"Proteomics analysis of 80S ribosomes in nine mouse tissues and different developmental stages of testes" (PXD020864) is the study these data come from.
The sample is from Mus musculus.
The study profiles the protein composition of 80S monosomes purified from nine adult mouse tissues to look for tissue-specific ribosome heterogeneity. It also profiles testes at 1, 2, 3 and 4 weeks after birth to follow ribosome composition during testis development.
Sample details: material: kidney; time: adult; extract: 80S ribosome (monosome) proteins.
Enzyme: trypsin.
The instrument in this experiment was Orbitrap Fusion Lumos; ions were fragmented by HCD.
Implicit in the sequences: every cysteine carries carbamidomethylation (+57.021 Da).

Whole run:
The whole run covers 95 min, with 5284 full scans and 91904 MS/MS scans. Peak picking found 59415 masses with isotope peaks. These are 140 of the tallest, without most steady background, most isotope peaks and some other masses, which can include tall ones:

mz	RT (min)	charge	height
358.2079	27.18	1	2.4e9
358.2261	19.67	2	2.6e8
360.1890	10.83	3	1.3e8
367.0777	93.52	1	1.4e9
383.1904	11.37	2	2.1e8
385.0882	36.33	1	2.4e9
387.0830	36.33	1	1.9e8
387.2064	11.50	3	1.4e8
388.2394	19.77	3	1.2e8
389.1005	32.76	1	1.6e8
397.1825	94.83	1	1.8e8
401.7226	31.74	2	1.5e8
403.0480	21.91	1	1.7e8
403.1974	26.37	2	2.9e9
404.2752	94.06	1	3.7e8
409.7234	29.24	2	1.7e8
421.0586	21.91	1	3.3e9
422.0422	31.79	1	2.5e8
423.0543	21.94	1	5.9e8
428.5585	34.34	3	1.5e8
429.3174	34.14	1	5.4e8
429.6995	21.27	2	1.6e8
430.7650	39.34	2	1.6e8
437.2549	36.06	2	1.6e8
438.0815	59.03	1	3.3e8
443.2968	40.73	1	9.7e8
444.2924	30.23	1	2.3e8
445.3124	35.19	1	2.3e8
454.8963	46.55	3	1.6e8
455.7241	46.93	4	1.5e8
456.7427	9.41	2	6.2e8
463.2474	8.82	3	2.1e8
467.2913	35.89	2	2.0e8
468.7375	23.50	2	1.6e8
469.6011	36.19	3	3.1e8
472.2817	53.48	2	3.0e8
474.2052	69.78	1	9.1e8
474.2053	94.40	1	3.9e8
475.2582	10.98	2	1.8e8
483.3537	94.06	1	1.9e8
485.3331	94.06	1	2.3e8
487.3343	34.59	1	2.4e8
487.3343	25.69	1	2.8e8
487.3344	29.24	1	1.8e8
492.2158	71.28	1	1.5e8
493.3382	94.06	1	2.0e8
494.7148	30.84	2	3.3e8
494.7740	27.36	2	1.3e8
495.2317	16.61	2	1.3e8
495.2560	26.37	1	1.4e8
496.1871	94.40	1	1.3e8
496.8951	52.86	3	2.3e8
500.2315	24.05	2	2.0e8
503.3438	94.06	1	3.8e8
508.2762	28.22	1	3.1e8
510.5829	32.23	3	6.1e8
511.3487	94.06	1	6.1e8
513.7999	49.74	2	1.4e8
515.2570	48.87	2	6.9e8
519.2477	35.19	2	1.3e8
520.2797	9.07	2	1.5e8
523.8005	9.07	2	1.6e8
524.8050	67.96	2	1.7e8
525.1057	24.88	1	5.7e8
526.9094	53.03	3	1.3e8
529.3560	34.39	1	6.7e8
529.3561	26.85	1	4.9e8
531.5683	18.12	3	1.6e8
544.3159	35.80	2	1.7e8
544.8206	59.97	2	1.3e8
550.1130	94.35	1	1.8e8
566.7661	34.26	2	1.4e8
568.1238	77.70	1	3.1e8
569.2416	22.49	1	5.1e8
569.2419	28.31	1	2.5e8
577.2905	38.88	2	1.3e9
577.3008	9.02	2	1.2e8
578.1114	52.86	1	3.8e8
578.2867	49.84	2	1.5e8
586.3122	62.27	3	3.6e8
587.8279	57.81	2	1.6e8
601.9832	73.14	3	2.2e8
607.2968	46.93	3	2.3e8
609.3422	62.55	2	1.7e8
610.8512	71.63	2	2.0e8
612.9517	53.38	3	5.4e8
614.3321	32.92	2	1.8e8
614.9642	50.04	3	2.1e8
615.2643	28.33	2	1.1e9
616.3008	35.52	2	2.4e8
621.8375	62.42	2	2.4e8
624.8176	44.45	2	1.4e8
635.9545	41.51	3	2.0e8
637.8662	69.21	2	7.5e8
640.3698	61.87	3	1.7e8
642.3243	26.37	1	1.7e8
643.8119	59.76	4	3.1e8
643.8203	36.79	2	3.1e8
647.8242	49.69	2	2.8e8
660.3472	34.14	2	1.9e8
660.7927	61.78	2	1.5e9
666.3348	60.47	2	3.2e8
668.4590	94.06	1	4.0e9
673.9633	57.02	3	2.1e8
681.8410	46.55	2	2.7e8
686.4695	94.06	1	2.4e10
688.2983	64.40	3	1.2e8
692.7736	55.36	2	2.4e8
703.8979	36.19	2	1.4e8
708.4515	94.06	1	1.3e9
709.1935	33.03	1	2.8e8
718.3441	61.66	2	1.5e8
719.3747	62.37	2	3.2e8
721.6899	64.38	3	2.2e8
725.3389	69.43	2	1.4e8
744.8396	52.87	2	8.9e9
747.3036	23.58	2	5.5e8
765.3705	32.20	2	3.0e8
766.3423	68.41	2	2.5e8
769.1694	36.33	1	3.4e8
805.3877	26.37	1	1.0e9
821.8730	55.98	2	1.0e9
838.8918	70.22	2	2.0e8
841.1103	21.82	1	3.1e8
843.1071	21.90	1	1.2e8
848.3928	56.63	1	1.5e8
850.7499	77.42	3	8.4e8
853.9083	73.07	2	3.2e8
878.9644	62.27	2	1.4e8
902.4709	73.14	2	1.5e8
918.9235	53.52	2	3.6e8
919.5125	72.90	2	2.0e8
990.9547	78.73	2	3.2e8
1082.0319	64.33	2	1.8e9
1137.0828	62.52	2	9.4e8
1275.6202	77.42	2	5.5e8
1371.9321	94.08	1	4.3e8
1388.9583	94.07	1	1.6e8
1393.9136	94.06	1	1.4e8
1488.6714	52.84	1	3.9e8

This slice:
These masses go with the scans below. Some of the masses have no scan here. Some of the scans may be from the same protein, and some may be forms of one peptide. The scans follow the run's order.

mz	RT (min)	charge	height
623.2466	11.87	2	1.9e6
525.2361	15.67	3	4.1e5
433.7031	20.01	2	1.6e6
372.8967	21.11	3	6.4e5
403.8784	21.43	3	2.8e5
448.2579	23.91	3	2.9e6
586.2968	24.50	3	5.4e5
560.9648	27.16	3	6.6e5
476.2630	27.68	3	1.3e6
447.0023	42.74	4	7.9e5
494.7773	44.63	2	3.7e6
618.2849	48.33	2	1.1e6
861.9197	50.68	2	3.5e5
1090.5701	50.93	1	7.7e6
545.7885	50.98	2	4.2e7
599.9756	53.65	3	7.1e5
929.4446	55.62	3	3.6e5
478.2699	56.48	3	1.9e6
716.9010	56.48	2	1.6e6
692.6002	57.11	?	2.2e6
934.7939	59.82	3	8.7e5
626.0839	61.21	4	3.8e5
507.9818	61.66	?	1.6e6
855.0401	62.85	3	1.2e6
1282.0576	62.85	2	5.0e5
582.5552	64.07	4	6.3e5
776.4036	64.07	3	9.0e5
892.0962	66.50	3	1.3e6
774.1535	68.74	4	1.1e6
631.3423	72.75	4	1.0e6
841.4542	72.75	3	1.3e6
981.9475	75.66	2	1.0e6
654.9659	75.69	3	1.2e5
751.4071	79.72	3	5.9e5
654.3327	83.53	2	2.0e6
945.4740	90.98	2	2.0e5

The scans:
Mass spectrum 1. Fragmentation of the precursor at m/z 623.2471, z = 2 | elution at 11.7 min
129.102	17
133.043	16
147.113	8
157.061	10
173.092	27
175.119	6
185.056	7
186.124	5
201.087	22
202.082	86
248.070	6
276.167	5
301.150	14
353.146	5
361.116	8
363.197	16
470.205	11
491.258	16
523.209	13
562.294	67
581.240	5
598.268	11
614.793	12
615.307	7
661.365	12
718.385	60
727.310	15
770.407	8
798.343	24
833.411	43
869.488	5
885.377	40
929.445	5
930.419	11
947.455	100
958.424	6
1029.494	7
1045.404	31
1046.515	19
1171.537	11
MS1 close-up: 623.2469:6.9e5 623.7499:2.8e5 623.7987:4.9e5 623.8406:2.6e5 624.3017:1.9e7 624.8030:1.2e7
Ions assigned:
mz,ion
147.113,y1 +K
470.205,y3 +CY
598.268,y4 +Q
727.310,y5 +E
798.343,y6 +A
885.377,y7 +S
1045.404,y8 +C
523.209,y8^2
201.087,b2 +AE
361.116,b3 +C
129.102,y1-18
581.240,y4-17
173.092,a2
133.043,imm. C(cam)
Likeliest peptide: AECSAEQCYK (very high, 99%)

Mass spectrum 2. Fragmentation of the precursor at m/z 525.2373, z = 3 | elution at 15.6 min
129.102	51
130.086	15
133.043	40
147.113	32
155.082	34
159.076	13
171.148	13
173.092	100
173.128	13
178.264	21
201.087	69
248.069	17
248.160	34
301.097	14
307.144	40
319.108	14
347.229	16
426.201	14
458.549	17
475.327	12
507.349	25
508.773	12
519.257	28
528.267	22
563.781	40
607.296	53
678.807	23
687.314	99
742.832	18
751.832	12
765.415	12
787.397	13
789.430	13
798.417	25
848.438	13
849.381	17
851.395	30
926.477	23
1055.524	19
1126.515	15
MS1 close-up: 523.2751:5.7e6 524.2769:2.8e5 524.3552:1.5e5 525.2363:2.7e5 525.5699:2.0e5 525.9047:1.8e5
Compared with scan 1, this peptide measures about 328.21 Da heavier. Recurring here: scan 1's b2 and y1. Shifted by that mass, divided by the ion's charge: that scan's y3 to 798.417 (y6 here), y4 to 926.477 (y7 here), y5 to 1055.524 (y8 here), y8^2 to 687.314 (y11^2 here).
Ions assigned:
mz,ion
147.113,y1 +K
248.160,y2 +T
347.229,y3 +V
475.327,y4 +K
798.417,y6 +CY
926.477,y7 +Q
1055.524,y8 +E
528.267,y8^2
563.781,y9^2 +A
607.296,y10^2 +S
687.314,y11^2 +C
751.832,y12^2 +E
201.087,b2 +AE
129.102,y1-18
130.086,y1-17
519.257,y8-18^2
742.832,y12-18^2
173.092,a2
159.076,int SA
248.069,int CS
301.097,int CSA-18
319.108,int CSA
133.043,imm. C(cam)
Likeliest peptide: AECSAEQCYKVTK (very high, 99%)

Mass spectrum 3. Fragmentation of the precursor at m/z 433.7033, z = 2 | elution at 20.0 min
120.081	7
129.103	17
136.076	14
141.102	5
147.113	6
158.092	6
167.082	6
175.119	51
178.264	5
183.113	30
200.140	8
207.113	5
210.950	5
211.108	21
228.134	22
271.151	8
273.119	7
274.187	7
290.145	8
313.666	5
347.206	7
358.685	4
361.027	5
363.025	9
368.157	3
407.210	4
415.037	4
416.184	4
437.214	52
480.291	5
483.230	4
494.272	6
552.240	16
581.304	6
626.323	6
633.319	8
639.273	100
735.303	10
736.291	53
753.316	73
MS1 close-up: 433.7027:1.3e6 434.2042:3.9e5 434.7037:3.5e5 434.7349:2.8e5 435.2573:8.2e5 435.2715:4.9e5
Ions assigned:
mz,ion
175.119,y1 +R
290.145,y2 +D
437.214,y3 +F
552.240,y4 +D
639.273,y5 +S
753.316,y6 +N
228.134,b2 +LN
158.092,y1-17
273.119,y2-17
735.303,y6-18
736.291,y6-17
368.157,y6-18^2
211.108,b2-17
200.140,a2
120.081,imm. F
Likeliest peptide: LNSDFDR (very high, 99%)

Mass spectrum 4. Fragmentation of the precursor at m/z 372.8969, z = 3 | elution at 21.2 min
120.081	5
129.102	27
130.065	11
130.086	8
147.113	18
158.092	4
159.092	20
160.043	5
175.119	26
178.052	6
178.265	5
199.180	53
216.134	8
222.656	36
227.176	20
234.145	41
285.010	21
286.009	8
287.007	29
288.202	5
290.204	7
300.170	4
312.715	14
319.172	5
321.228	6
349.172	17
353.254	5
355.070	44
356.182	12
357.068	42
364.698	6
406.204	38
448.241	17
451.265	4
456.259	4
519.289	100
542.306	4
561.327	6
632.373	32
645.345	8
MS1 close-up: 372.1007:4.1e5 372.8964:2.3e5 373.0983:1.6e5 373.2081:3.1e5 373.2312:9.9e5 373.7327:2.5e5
Ions assigned:
mz,ion
147.113,y1 +K
234.145,y2 +S
349.172,y3 +D
448.241,y4 +V
561.327,y5 +L
129.102,b2^2 +KK
130.086,y1-17
216.134,y2-18
353.254,b3-17
159.092,imm. W
Likeliest peptide: KKIWLVDSK (very high, 99%)

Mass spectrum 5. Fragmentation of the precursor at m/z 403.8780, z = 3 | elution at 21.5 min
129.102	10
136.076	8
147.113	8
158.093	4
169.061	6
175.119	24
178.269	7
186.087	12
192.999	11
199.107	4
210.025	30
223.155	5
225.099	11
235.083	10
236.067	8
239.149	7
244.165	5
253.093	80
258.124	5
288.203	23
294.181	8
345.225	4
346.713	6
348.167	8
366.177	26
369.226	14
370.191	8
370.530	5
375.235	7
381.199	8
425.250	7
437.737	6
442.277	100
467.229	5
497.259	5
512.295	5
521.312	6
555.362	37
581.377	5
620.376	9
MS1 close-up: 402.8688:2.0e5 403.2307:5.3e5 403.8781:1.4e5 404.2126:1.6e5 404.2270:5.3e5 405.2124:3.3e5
Ions assigned:
mz,ion
175.119,y1 +R
288.203,y2 +L
375.235,y3 +S
512.295,y4 +H
199.107,b2 +TP
158.093,y1-17
497.259,y8-18^2
Likeliest peptide: TPEELQHSLR (high, 90%)
Looks chimeric with: DHLPGLR (2+, m/z 404.23): b2 253.093, y3 345.225, b3 366.177, y4 442.277, y5 555.362

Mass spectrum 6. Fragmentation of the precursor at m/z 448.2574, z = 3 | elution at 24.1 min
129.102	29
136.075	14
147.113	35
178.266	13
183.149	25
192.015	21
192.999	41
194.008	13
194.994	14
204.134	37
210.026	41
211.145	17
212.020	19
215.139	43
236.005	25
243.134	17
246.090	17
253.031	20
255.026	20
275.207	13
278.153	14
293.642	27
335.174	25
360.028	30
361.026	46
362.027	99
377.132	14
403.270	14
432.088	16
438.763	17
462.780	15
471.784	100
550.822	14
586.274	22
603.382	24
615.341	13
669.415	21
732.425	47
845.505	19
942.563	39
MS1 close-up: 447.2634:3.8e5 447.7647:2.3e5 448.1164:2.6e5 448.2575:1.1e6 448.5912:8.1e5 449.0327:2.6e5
Ions assigned:
mz,ion
147.113,y1 +K
275.207,y2 +K
403.270,y3 +Q
603.382,y5 +TV
732.425,y6 +E
845.505,y7 +L
942.563,y8 +P
471.784,y8^2
550.822,y10^2 +GT
615.341,y11^2 +E
243.134,b2 +IE
129.102,y1-18
462.780,y8-18^2
215.139,a2
Likeliest peptide: IEGTPLETVQKK (very high, 99%)

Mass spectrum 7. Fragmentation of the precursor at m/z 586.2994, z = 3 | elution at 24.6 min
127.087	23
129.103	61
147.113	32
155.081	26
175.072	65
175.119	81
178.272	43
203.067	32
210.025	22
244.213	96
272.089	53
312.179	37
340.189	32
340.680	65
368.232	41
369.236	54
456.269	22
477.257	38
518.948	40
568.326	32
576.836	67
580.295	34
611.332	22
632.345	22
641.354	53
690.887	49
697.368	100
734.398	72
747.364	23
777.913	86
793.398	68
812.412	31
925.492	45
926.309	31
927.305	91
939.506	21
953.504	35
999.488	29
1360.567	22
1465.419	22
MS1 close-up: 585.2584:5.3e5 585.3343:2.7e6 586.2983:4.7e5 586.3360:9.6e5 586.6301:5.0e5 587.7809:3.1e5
Ions assigned:
mz,ion
175.119,y1 +R
312.179,y2 +H
697.368,y5 +QKE
812.412,y6 +D
925.492,y7 +L
576.836,y9^2 +KV
641.354,y10^2 +E
690.887,y11^2 +V
734.398,y12^2 +S
777.913,y13^2 +S
518.948,y13^3
203.067,b2 +DS
340.189,y5-18^2
340.680,y5-17^2
632.345,y10-18^2
272.089,b3-18
175.072,a2
580.295,prec-18^3
Likeliest peptide: DSSSVEKVLDQKEHR (very high, 99%)

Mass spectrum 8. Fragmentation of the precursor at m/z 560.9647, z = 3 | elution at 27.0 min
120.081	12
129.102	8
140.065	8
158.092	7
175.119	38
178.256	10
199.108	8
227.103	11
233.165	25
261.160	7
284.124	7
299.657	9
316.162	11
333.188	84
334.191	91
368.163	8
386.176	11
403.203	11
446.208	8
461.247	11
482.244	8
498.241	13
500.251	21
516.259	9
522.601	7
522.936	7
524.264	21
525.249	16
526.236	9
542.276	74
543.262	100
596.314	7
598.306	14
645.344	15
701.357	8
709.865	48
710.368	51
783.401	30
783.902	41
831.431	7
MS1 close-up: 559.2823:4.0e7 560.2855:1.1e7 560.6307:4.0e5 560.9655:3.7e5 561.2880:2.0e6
Ions assigned:
mz,ion
175.119,y1 +R
333.188,y3 +TG
461.247,y4 +Q
598.306,y5 +H
299.657,y5^2
482.244,y8^2 +DHL
645.344,y11^2 +VAR
709.865,y12^2 +E
783.401,y13^2 +F
522.601,y13^3
261.160,b2 +LF
831.431,b7
158.092,y1-17
316.162,y3-17
701.357,y12-17^2
233.165,a2
120.081,imm. F
522.936,y13^3 M+1
710.368,y12^2 M+1
783.902,y13^2 M+1
Likeliest peptide: LFEVARDHLHQTGR via the M+2 peak (very high, 99%)

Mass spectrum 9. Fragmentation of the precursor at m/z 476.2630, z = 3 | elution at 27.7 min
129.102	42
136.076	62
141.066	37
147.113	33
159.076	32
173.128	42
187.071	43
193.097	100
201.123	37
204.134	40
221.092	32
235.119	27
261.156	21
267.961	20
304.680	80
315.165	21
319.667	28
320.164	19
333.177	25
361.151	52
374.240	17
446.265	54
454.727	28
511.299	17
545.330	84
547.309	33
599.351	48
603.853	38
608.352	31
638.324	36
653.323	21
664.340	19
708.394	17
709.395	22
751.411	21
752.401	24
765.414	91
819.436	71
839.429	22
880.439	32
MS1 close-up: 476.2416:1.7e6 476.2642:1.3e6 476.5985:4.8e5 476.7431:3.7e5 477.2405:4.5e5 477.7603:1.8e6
Ions assigned:
mz,ion
147.113,y1 +K
261.156,y2 +N
374.240,y3 +L
511.299,y4 +H
608.352,y5 +P
304.680,y5^2
547.309,y9^2
603.853,y10^2 +L
221.092,b2 +GY
819.436,b7
129.102,y1-18
193.097,a2
136.076,imm. Y
Likeliest peptide: GYLLTRDPHLNK (very high, 98%)
Looks chimeric with: ADGYVLEGK (2+, m/z 476.24): b2 187.071, y2 204.134, y3 333.177, y4 446.265, y5 545.330, y6 708.394, y7 765.414, y8 880.439

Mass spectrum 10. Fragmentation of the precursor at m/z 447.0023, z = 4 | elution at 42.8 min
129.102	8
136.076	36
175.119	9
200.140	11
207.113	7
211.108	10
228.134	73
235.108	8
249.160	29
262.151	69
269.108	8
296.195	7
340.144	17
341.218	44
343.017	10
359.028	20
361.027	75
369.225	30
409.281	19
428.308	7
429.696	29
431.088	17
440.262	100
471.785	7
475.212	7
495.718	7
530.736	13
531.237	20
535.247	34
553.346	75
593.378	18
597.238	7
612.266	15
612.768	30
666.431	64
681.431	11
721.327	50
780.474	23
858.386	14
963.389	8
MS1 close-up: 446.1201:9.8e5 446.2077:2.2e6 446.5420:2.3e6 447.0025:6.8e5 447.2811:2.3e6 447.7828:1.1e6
Ions assigned:
mz,ion
471.785,y8^2
129.102,y1-18
Likeliest peptide: QWKIEGTPLETVQKK (low, 60%)
Looks chimeric with: INLIAPPR (2+, m/z 447.28): y1 175.119, b2 228.134, b3 341.218, y3 369.225, y4 440.262, y5 553.346, y6 666.431, y7 780.474

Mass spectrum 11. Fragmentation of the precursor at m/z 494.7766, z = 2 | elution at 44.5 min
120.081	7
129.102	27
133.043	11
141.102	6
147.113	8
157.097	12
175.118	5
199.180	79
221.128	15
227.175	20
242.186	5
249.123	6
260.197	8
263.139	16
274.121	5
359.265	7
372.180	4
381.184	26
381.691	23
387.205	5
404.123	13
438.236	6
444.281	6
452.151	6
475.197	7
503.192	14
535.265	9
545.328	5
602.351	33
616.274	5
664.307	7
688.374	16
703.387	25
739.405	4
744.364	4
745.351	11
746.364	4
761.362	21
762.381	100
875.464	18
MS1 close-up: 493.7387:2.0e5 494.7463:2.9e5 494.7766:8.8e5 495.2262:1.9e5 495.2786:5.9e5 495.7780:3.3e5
Ions assigned:
mz,ion
147.113,y1 +K
260.197,y2 +L
359.265,y3 +V
545.328,y5 +AD
602.351,y6 +G
762.381,y7 +C
381.691,y7^2
875.464,y8 +L
438.236,y8^2
227.175,b2 +LL
387.205,b3 +C
129.102,y1-18
242.186,y2-18
744.364,y7-18
745.351,y7-17
199.180,a2
274.121,int LC
404.123,int CGAD
133.043,imm. C(cam)
Likeliest peptide: LLCGADVLK (very high, 99%)

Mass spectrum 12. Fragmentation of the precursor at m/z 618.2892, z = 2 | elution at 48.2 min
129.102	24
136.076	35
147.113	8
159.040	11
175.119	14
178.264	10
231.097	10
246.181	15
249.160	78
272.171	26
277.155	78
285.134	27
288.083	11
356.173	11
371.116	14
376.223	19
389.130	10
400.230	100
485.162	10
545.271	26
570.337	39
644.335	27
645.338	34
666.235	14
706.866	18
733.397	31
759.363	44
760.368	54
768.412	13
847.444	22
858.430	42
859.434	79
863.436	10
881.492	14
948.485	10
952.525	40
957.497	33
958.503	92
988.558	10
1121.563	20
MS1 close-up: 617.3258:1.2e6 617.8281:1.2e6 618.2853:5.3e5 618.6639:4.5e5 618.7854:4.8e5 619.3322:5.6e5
Ions assigned:
mz,ion
175.119,y1 +R
400.230,y3 +PQ
570.337,y5 +GI
733.397,y6 +Y
847.444,y7 +N
948.485,y8 +T
159.040,b1 +[+43.0058]-D
288.083,b2 +E
389.130,b3 +T
666.235,b5 +NY
277.155,y5-17^2
371.116,b3-18
485.162,b4-18
136.076,imm. Y
Likeliest peptide: [+43.0058]-DETNYGIPQR (high, 90%)

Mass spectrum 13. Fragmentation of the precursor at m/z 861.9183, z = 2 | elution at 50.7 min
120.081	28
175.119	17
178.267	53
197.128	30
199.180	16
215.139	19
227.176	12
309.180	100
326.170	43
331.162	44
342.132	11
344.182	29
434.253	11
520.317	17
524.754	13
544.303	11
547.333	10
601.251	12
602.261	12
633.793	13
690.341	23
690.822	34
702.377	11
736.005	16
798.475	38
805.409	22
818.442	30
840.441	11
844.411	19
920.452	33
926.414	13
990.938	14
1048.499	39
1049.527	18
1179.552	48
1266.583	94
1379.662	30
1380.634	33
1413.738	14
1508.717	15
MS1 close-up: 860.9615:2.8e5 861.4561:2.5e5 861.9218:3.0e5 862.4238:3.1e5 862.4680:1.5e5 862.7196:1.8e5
Ions assigned:
mz,ion
175.119,y1 +R
434.253,y3 +MK
547.333,y4 +L
920.452,y7 +DEE
1048.499,y8 +Q
524.754,y8^2
1179.552,y9 +M
1266.583,y10 +S
633.793,y10^2
1379.662,y11 +L
690.341,y11^2
1508.717,y12 +E
215.139,b2 +LT
344.182,b3 +E
544.303,b5 +LS
197.128,b2-18
326.170,b3-18
Likeliest peptide: LTELSMQDEELMKR (very high, 99%)

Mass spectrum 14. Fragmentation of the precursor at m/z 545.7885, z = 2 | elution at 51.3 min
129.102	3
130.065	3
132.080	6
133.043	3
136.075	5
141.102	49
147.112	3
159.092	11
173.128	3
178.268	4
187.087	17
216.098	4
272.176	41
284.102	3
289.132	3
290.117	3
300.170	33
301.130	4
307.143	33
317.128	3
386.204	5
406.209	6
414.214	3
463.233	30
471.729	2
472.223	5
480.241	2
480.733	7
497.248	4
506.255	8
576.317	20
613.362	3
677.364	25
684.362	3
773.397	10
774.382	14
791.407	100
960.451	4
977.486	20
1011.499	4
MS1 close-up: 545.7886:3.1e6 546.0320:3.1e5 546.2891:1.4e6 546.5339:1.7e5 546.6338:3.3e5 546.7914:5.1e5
Ions assigned:
mz,ion
147.112,y1 +K
307.143,y2 +C
406.209,y3 +V
463.233,y4 +G
576.317,y5 +L
677.364,y6 +T
791.407,y7 +N
977.486,y8 +W
300.170,b2 +LW
414.214,b3 +N
129.102,y1-18
289.132,y2-18
290.117,y2-17
773.397,y7-18
774.382,y7-17
960.451,y8-17
480.241,y8-18^2
480.733,y8-17^2
497.248,b4-18
272.176,a2
216.098,int NT
301.130,int WN
317.128,int GVC
386.204,int NTLG
133.043,imm. C(cam)
159.092,imm. W
Likeliest peptide: LWNTLGVCK (very high, 99%)

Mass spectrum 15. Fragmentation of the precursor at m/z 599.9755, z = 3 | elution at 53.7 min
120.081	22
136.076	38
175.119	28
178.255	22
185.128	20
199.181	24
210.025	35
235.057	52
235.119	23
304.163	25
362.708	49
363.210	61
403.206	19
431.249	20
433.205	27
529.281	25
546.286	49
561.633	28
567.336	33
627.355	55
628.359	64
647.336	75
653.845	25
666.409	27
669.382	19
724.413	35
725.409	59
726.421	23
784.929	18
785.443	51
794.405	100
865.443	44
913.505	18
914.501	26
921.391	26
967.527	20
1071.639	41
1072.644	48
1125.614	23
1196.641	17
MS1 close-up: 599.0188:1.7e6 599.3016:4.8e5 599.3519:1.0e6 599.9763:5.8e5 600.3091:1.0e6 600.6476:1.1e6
Ions assigned:
mz,ion
175.119,y1 +R
304.163,y2 +E
433.205,y3 +E
546.286,y4 +L
647.336,y5 +T
794.405,y6 +F
865.443,y7 +A
529.281,y13^3
561.633,y14^3 +P
120.081,imm. F
Likeliest peptide: DPHLNKDLAFTLEER (very high, 99%)

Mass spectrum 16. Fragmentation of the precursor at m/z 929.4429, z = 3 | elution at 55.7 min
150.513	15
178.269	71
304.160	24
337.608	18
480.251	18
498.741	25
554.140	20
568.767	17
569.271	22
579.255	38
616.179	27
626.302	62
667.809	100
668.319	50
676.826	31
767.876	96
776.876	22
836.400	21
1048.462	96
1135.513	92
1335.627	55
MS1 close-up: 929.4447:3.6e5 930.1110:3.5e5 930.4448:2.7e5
Ions assigned: no assignments
Likeliest peptide: unassigned

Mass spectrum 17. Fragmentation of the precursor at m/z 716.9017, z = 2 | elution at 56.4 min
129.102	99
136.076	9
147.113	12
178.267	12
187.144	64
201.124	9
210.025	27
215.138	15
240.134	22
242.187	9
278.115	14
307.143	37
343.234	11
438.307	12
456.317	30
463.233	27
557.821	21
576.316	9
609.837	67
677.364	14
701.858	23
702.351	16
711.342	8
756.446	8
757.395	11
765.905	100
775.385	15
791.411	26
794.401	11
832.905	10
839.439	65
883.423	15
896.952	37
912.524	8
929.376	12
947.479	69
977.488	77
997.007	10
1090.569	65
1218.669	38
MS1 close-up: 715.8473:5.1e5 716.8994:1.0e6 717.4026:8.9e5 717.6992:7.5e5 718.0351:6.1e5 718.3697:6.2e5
Against scan 14, the neutral mass is about 342.23 Da heavier. The peaks in common include scan 14's y1, y2, y4, y5, y6, y7 and y8. Shifted by that mass: scan 14's b3 to 756.446 (b6 here).
Ions assigned:
mz,ion
147.113,y1 +K
307.143,y2 +C
463.233,y4 +GV
576.316,y5 +L
677.364,y6 +T
791.411,y7 +N
977.488,y8 +W
1090.569,y9 +L
1218.669,y10 +K
609.837,y10^2
215.138,b2 +TI
343.234,b3 +K
456.317,b4 +L
756.446,b6 +WN
129.102,y1-18
438.307,b4-18
187.144,a2
242.187,int IK
Likeliest peptide: TIKLWNTLGVCK (very high, 99%)

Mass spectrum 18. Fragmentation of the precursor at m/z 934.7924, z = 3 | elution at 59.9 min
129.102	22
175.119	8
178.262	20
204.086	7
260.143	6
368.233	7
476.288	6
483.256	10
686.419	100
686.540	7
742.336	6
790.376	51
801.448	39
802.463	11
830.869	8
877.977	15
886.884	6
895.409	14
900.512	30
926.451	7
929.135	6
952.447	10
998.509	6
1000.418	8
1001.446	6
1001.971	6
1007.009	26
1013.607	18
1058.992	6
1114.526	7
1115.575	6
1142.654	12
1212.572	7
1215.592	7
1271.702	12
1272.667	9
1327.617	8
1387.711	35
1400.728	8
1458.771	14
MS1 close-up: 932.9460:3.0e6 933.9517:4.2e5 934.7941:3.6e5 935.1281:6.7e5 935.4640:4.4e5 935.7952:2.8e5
Ions assigned:
mz,ion
175.119,y1 +R
476.288,y4 +TTV
686.419,y6 +PL
801.448,y7 +D
900.512,y8 +V
1013.607,y9 +L
1142.654,y10 +E
1271.702,y11 +E
1400.728,y12 +E
1007.009,y17^2
1215.592,y22^2
260.143,b2 +KM
790.376,b8
830.869,b15^2
895.409,b16^2 +E
1058.992,b19^2 +LVD
998.509,b10-17
886.884,b16-17^2
929.135,prec-17^3
Likeliest peptide: KMLTGSGDPKEEEEEELVDPLTTVR (very high, 99%)

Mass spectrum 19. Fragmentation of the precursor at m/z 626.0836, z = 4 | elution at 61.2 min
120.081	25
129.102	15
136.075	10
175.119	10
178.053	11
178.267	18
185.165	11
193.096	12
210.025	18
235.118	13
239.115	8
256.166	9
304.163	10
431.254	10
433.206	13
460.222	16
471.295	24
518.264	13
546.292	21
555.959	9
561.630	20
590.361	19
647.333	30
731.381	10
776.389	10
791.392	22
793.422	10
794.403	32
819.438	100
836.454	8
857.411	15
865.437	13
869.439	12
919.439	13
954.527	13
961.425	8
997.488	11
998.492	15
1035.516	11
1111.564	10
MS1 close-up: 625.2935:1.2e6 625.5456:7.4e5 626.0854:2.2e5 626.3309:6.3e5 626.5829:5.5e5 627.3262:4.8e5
Relative to scan 15, this peptide measures about 703.40 Da heavier. Shared peaks include scan 15's y1, y2, y3, y4, y5, y6, y7 and y14^3.
Ions assigned:
mz,ion
175.119,y1 +R
304.163,y2 +E
433.206,y3 +E
546.292,y4 +L
647.333,y5 +T
794.403,y6 +F
865.437,y7 +A
793.422,y13^2
561.630,y14^3 +P
819.438,b7
776.389,y6-18
518.264,b9-18^2
193.096,a2
235.118,int PH
120.081,imm. F
136.075,imm. Y
Likeliest peptide: GYLLTRDPHLNKDLAFTLEER (high, 90%)

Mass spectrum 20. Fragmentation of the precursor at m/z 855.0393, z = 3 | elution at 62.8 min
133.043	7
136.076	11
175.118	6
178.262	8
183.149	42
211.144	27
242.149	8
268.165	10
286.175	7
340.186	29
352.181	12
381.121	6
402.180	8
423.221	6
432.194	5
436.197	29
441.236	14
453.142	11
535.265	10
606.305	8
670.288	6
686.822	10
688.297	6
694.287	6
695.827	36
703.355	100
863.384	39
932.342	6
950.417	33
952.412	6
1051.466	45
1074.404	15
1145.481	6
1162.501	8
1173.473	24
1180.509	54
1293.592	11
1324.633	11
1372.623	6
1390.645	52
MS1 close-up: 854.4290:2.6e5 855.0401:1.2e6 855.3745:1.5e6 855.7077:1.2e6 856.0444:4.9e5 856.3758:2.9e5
Ions assigned:
mz,ion
175.118,y1 +R
436.197,y3 +TC
535.265,y4 +V
606.305,y5 +A
703.355,y6 +P
352.181,y6^2
863.384,y7 +C
432.194,y7^2
950.417,y8 +S
1051.466,y9 +T
1180.509,y10 +E
1293.592,y11 +I
1390.645,y12 +P
695.827,y12^2
242.149,b2 +LQ
402.180,b3 +C
694.287,b5 +YE
1074.404,b8 +CYG
1173.473,b9 +V
1162.501,y10-18
1372.623,y12-18
686.822,y12-18^2
1145.481,a9
183.149,int PI-28
211.144,int PI
268.165,int PAV
340.186,int PIE
381.121,int CYG
441.236,int PIET
453.142,int CYE
688.297,int PIETSC
133.043,imm. C(cam)
136.076,imm. Y
Likeliest peptide: LQCYECYGVPIETSCPAVTCR (very high, 99%)

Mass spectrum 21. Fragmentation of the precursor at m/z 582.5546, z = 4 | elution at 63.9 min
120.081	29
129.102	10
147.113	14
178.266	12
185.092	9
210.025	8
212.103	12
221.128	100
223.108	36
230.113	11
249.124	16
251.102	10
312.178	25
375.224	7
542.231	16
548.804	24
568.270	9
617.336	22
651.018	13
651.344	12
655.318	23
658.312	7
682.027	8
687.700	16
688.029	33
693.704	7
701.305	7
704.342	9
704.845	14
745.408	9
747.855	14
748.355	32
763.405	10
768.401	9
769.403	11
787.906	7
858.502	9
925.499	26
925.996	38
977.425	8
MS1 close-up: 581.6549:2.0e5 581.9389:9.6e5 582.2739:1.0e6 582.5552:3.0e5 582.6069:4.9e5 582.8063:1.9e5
Ions assigned:
mz,ion
147.113,y1 +K
375.224,y3 +VE
745.408,y6 +QEI
858.502,y7 +I
548.804,y9^2 +TH
763.405,y12^2 +WKD
925.499,y15^2 +PNL
617.336,y15^3
651.018,y16^3 +T
693.704,y17^3 +Q
249.124,b2 +TF
129.102,y1-18
658.312,b11-17^2
221.128,a2
212.103,int PN
230.113,int QT
120.081,imm. F
925.996,y15^2 M+1
Likeliest peptide: TFQTPNLWKDTHIQEIVEK (very high, 99%)

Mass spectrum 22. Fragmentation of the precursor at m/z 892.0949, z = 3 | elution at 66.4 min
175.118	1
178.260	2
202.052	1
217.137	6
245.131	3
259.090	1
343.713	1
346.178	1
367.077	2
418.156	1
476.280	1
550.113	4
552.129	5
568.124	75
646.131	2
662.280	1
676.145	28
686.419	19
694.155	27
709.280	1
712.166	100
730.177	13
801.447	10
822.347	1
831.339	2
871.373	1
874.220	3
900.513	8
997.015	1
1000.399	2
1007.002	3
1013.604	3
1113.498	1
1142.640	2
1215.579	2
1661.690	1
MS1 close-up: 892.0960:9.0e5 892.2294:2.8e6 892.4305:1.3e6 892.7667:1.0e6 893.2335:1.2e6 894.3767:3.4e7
Against scan 18, the neutral mass is about 128.09 Da lighter. Recurring here: scan 18's y4, y6, y7, y8, y9, y10, y17^2 and y22^2. Shifted by that mass: scan 18's b8 to 662.280 (b7 here).
Ions assigned:
mz,ion
175.118,y1 +R
476.280,y4 +TTV
686.419,y6 +PL
343.713,y6^2
801.447,y7 +D
900.513,y8 +V
1013.604,y9 +L
1142.640,y10 +E
1007.002,y17^2
1215.579,y22^2
245.131,b2 +ML
346.178,b3 +T
662.280,b7
1661.690,b15
831.339,b15^2
822.347,b15-18^2
217.137,a2
Likeliest peptide: MLTGSGDPKEEEEEELVDPLTTVR (high, 90%)

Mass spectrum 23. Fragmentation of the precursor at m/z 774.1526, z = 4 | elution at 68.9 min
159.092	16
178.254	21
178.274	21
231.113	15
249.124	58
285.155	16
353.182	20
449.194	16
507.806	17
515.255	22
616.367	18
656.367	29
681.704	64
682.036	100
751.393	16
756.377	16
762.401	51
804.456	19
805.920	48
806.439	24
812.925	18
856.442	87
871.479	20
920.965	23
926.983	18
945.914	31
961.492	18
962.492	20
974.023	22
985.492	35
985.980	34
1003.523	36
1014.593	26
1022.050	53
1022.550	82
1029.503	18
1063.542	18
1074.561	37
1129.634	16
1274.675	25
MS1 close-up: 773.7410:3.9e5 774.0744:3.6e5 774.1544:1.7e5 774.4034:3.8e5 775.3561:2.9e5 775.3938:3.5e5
Ions assigned:
mz,ion
756.377,y13^2
812.925,y14^2 +I
926.983,y16^2 +EV
962.492,y17^2 +A
1063.542,y19^2 +TT
Likeliest peptide: HIDDKVFLTTAEVISQQVSDKHLQEGR (low, 60%)

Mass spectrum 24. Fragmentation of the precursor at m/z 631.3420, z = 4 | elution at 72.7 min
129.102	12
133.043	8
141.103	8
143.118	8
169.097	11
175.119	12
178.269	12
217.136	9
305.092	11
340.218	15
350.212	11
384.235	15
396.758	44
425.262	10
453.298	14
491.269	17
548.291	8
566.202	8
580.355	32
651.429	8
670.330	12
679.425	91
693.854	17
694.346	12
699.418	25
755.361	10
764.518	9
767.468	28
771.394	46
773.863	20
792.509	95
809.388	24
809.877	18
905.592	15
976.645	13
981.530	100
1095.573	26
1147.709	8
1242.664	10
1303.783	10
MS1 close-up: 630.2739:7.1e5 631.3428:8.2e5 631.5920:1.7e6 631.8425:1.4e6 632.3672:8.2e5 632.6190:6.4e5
Ions assigned:
mz,ion
175.119,y1 +R
425.262,y3 +HL
771.394,y6 +TNM
981.530,y8 +PI
491.269,y8^2
1095.573,y9 +N
548.291,y9^2
693.854,y12^2 +GSF
773.863,y13^2 +C
809.388,y14^2 +A
384.235,b3 +NRI
580.355,b5 +PV
679.425,b6 +V
340.218,b6^2
792.509,b7 +L
396.758,b7^2
905.592,b8 +L
453.298,b8^2
651.429,a6
764.518,a7
305.092,int CGS
133.043,imm. C(cam)
Likeliest peptide: NRIPVVLLACGSFNPITNMHLR (very high, 99%)

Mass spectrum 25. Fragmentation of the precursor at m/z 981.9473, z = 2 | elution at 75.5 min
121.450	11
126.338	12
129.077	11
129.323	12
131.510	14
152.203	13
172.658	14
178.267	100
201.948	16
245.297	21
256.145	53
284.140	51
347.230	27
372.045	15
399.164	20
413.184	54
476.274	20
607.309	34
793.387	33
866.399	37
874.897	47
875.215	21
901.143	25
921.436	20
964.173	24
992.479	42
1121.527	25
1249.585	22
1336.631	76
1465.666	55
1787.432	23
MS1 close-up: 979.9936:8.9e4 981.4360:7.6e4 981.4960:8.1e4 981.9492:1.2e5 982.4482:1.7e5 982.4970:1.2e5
Ions assigned:
mz,ion
347.230,y3 +TVK
476.274,y4 +E
607.309,y5 +M
793.387,y6 +W
921.436,y7 +Q
992.479,y8 +A
1249.585,y10 +EQ
1336.631,y11 +S
1465.666,y12 +E
874.897,y14^2 +PW
866.399,y14-17^2
256.145,int PW-28
284.140,int PW
399.164,int DPW
Likeliest peptide: VDPWESEQAQWMETVK (very high, 98%)

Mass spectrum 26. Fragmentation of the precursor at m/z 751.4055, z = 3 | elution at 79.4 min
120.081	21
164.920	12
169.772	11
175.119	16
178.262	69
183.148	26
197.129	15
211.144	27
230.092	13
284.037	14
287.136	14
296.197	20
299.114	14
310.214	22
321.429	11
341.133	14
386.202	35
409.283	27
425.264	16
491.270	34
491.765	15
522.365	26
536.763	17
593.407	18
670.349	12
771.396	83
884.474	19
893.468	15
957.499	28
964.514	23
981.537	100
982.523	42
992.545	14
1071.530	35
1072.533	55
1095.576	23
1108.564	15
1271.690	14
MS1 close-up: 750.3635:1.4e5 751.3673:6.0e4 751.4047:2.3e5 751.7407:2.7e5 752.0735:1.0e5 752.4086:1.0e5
Relative to scan 24, this peptide measures about 270.14 Da lighter. Recurring here: scan 24's y1, y3, y6, y8, y8^2 and y9. Moved by the same mass: scan 24's b5 to 310.214 (b3 here), b6 to 409.283 (b4 here), b7 to 522.365 (b5 here).
Ions assigned:
mz,ion
175.119,y1 +R
425.264,y3 +HL
670.349,y5 +NM
771.396,y6 +T
386.202,y6^2
884.474,y7 +I
981.537,y8 +P
491.270,y8^2
1095.576,y9 +N
211.144,b2 +IP
310.214,b3 +V
409.283,b4 +V
522.365,b5 +L
1271.690,b12
964.514,y8-17
183.148,a2
197.129,int PV
296.197,int PVV
593.407,int PVVLLA
120.081,imm. F
Likeliest peptide: IPVVLLACGSFNPITNMHLR (very high, 99%)

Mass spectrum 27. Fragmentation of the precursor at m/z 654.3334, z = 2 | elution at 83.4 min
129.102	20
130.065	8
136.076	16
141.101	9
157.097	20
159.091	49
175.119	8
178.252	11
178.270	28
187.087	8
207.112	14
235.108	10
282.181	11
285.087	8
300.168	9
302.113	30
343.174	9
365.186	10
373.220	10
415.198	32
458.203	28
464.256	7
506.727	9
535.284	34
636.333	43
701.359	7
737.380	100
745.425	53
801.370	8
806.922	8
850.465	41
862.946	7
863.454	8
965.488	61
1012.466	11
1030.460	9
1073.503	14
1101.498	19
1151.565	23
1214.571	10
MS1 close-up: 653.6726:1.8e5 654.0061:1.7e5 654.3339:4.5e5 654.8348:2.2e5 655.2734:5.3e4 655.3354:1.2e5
Ions assigned:
mz,ion
175.119,y1 +R
535.284,y5
636.333,y6 +T
737.380,y7 +T
850.465,y8 +L
965.488,y9 +D
1151.565,y10 +W
157.097,b1 +[+43.0058]-L
343.174,b2 +W
458.203,b3 +D
129.102,a1
302.113,int WD
415.198,int WDL
159.091,imm. W
Likeliest peptide: [+43.0058]-LWDLTTGTTTR (high, 85%)

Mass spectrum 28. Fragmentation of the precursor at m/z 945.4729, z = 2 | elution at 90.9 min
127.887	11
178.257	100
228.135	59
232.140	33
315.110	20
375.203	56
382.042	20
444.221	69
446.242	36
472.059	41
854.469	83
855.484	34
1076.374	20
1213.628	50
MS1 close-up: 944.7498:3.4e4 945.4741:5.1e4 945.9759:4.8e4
Ions assigned:
mz,ion
232.140,y2 +GR
444.221,y4 +PD
854.469,y8
1213.628,y11 +PFD
228.135,b2 +[+43.0058]-AI
375.203,b3 +F
446.242,b4 +A
Likeliest peptide: [+43.0058]-AIFASGSPFDPVTLPDGR (low, 40%)

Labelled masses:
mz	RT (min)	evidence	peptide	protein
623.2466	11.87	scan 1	AECSAEQCYK	Me1
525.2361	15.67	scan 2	AECSAEQCYKVTK	Me1
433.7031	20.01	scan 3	LNSDFDR	Me1
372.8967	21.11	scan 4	KKIWLVDSK	Me1
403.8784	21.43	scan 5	TPEELQHSLR	Hacl1
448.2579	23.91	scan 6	IEGTPLETVQKK	Ndufb3
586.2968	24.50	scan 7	DSSSVEKVLDQKEHR	Hnrnpab
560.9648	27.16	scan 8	LFEVARDHLHQTGR via the M+2 peak	Nmnat3
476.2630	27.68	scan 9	GYLLTRDPHLNK	Me1
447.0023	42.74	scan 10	QWKIEGTPLETVQKK (uncertain)	Ndufb3, if the peptide is right
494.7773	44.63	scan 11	LLCGADVLK	Nmnat3
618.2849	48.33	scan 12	[+43.0058]-DETNYGIPQR	Rack1
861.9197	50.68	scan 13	LTELSMQDEELMKR	Timm10
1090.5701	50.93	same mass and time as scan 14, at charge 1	LWNTLGVCK	Rack1
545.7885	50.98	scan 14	LWNTLGVCK	Rack1
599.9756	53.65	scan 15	DPHLNKDLAFTLEER	Me1
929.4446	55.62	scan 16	unlabelled	-
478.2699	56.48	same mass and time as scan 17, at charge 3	TIKLWNTLGVCK	Rack1
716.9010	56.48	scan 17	TIKLWNTLGVCK	Rack1
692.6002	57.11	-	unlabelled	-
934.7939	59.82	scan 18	KMLTGSGDPKEEEEEELVDPLTTVR	Uqcrh
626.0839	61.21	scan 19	GYLLTRDPHLNKDLAFTLEER	Me1
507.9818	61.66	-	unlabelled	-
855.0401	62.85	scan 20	LQCYECYGVPIETSCPAVTCR	Ly6c1 (or a close relative)
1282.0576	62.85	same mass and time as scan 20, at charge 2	LQCYECYGVPIETSCPAVTCR	Ly6c1 (or a close relative)
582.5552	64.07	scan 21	TFQTPNLWKDTHIQEIVEK	Nmnat3
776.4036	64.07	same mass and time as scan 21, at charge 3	TFQTPNLWKDTHIQEIVEK	Nmnat3
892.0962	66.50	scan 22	MLTGSGDPKEEEEEELVDPLTTVR	Uqcrh
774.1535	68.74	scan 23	HIDDKVFLTTAEVISQQVSDKHLQEGR (uncertain)	Me1, if the peptide is right
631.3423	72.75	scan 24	NRIPVVLLACGSFNPITNMHLR	Nmnat3
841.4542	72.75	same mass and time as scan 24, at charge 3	NRIPVVLLACGSFNPITNMHLR	Nmnat3
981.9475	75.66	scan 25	VDPWESEQAQWMETVK	Nmnat3
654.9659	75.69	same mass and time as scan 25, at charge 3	VDPWESEQAQWMETVK	Nmnat3
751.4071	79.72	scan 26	IPVVLLACGSFNPITNMHLR	Nmnat3
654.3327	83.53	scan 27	[+43.0058]-LWDLTTGTTTR	Rack1
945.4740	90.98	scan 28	[+43.0058]-AIFASGSPFDPVTLPDGR (only a guess)	Me1, if the peptide is right

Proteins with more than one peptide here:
- Scans 1, 2, 3, 4, 9, 15 and 19: 7 peptides of NADP-dependent malic enzyme (Me1, P06801). These scans cover residues 15-35, 65-71, 329-337 and 413-425 of its 572 residues. Scans 23 and 28 may belong here too.
- Scans 8, 11, 21, 24, 25 and 26: 6 peptides of Nicotinamide/nicotinic acid mononucleotide adenylyltransferase 3 (Nmnat3, Q99JR6). These scans cover residues 3-38, 80-95 and 131-158 of its 245 residues.
- Scans 12, 14, 17 and 27: 4 peptides of Small ribosomal subunit protein RACK1 (Rack1, P68040). These scans cover residues 48-57, 89-99 and 128-139 of its 317 residues.
- Scans 18 and 22: 2 peptides of Cytochrome b-c1 complex subunit 6, mitochondrial (Uqcrh, P99028). These scans cover residues 8-32 of its 89 residues.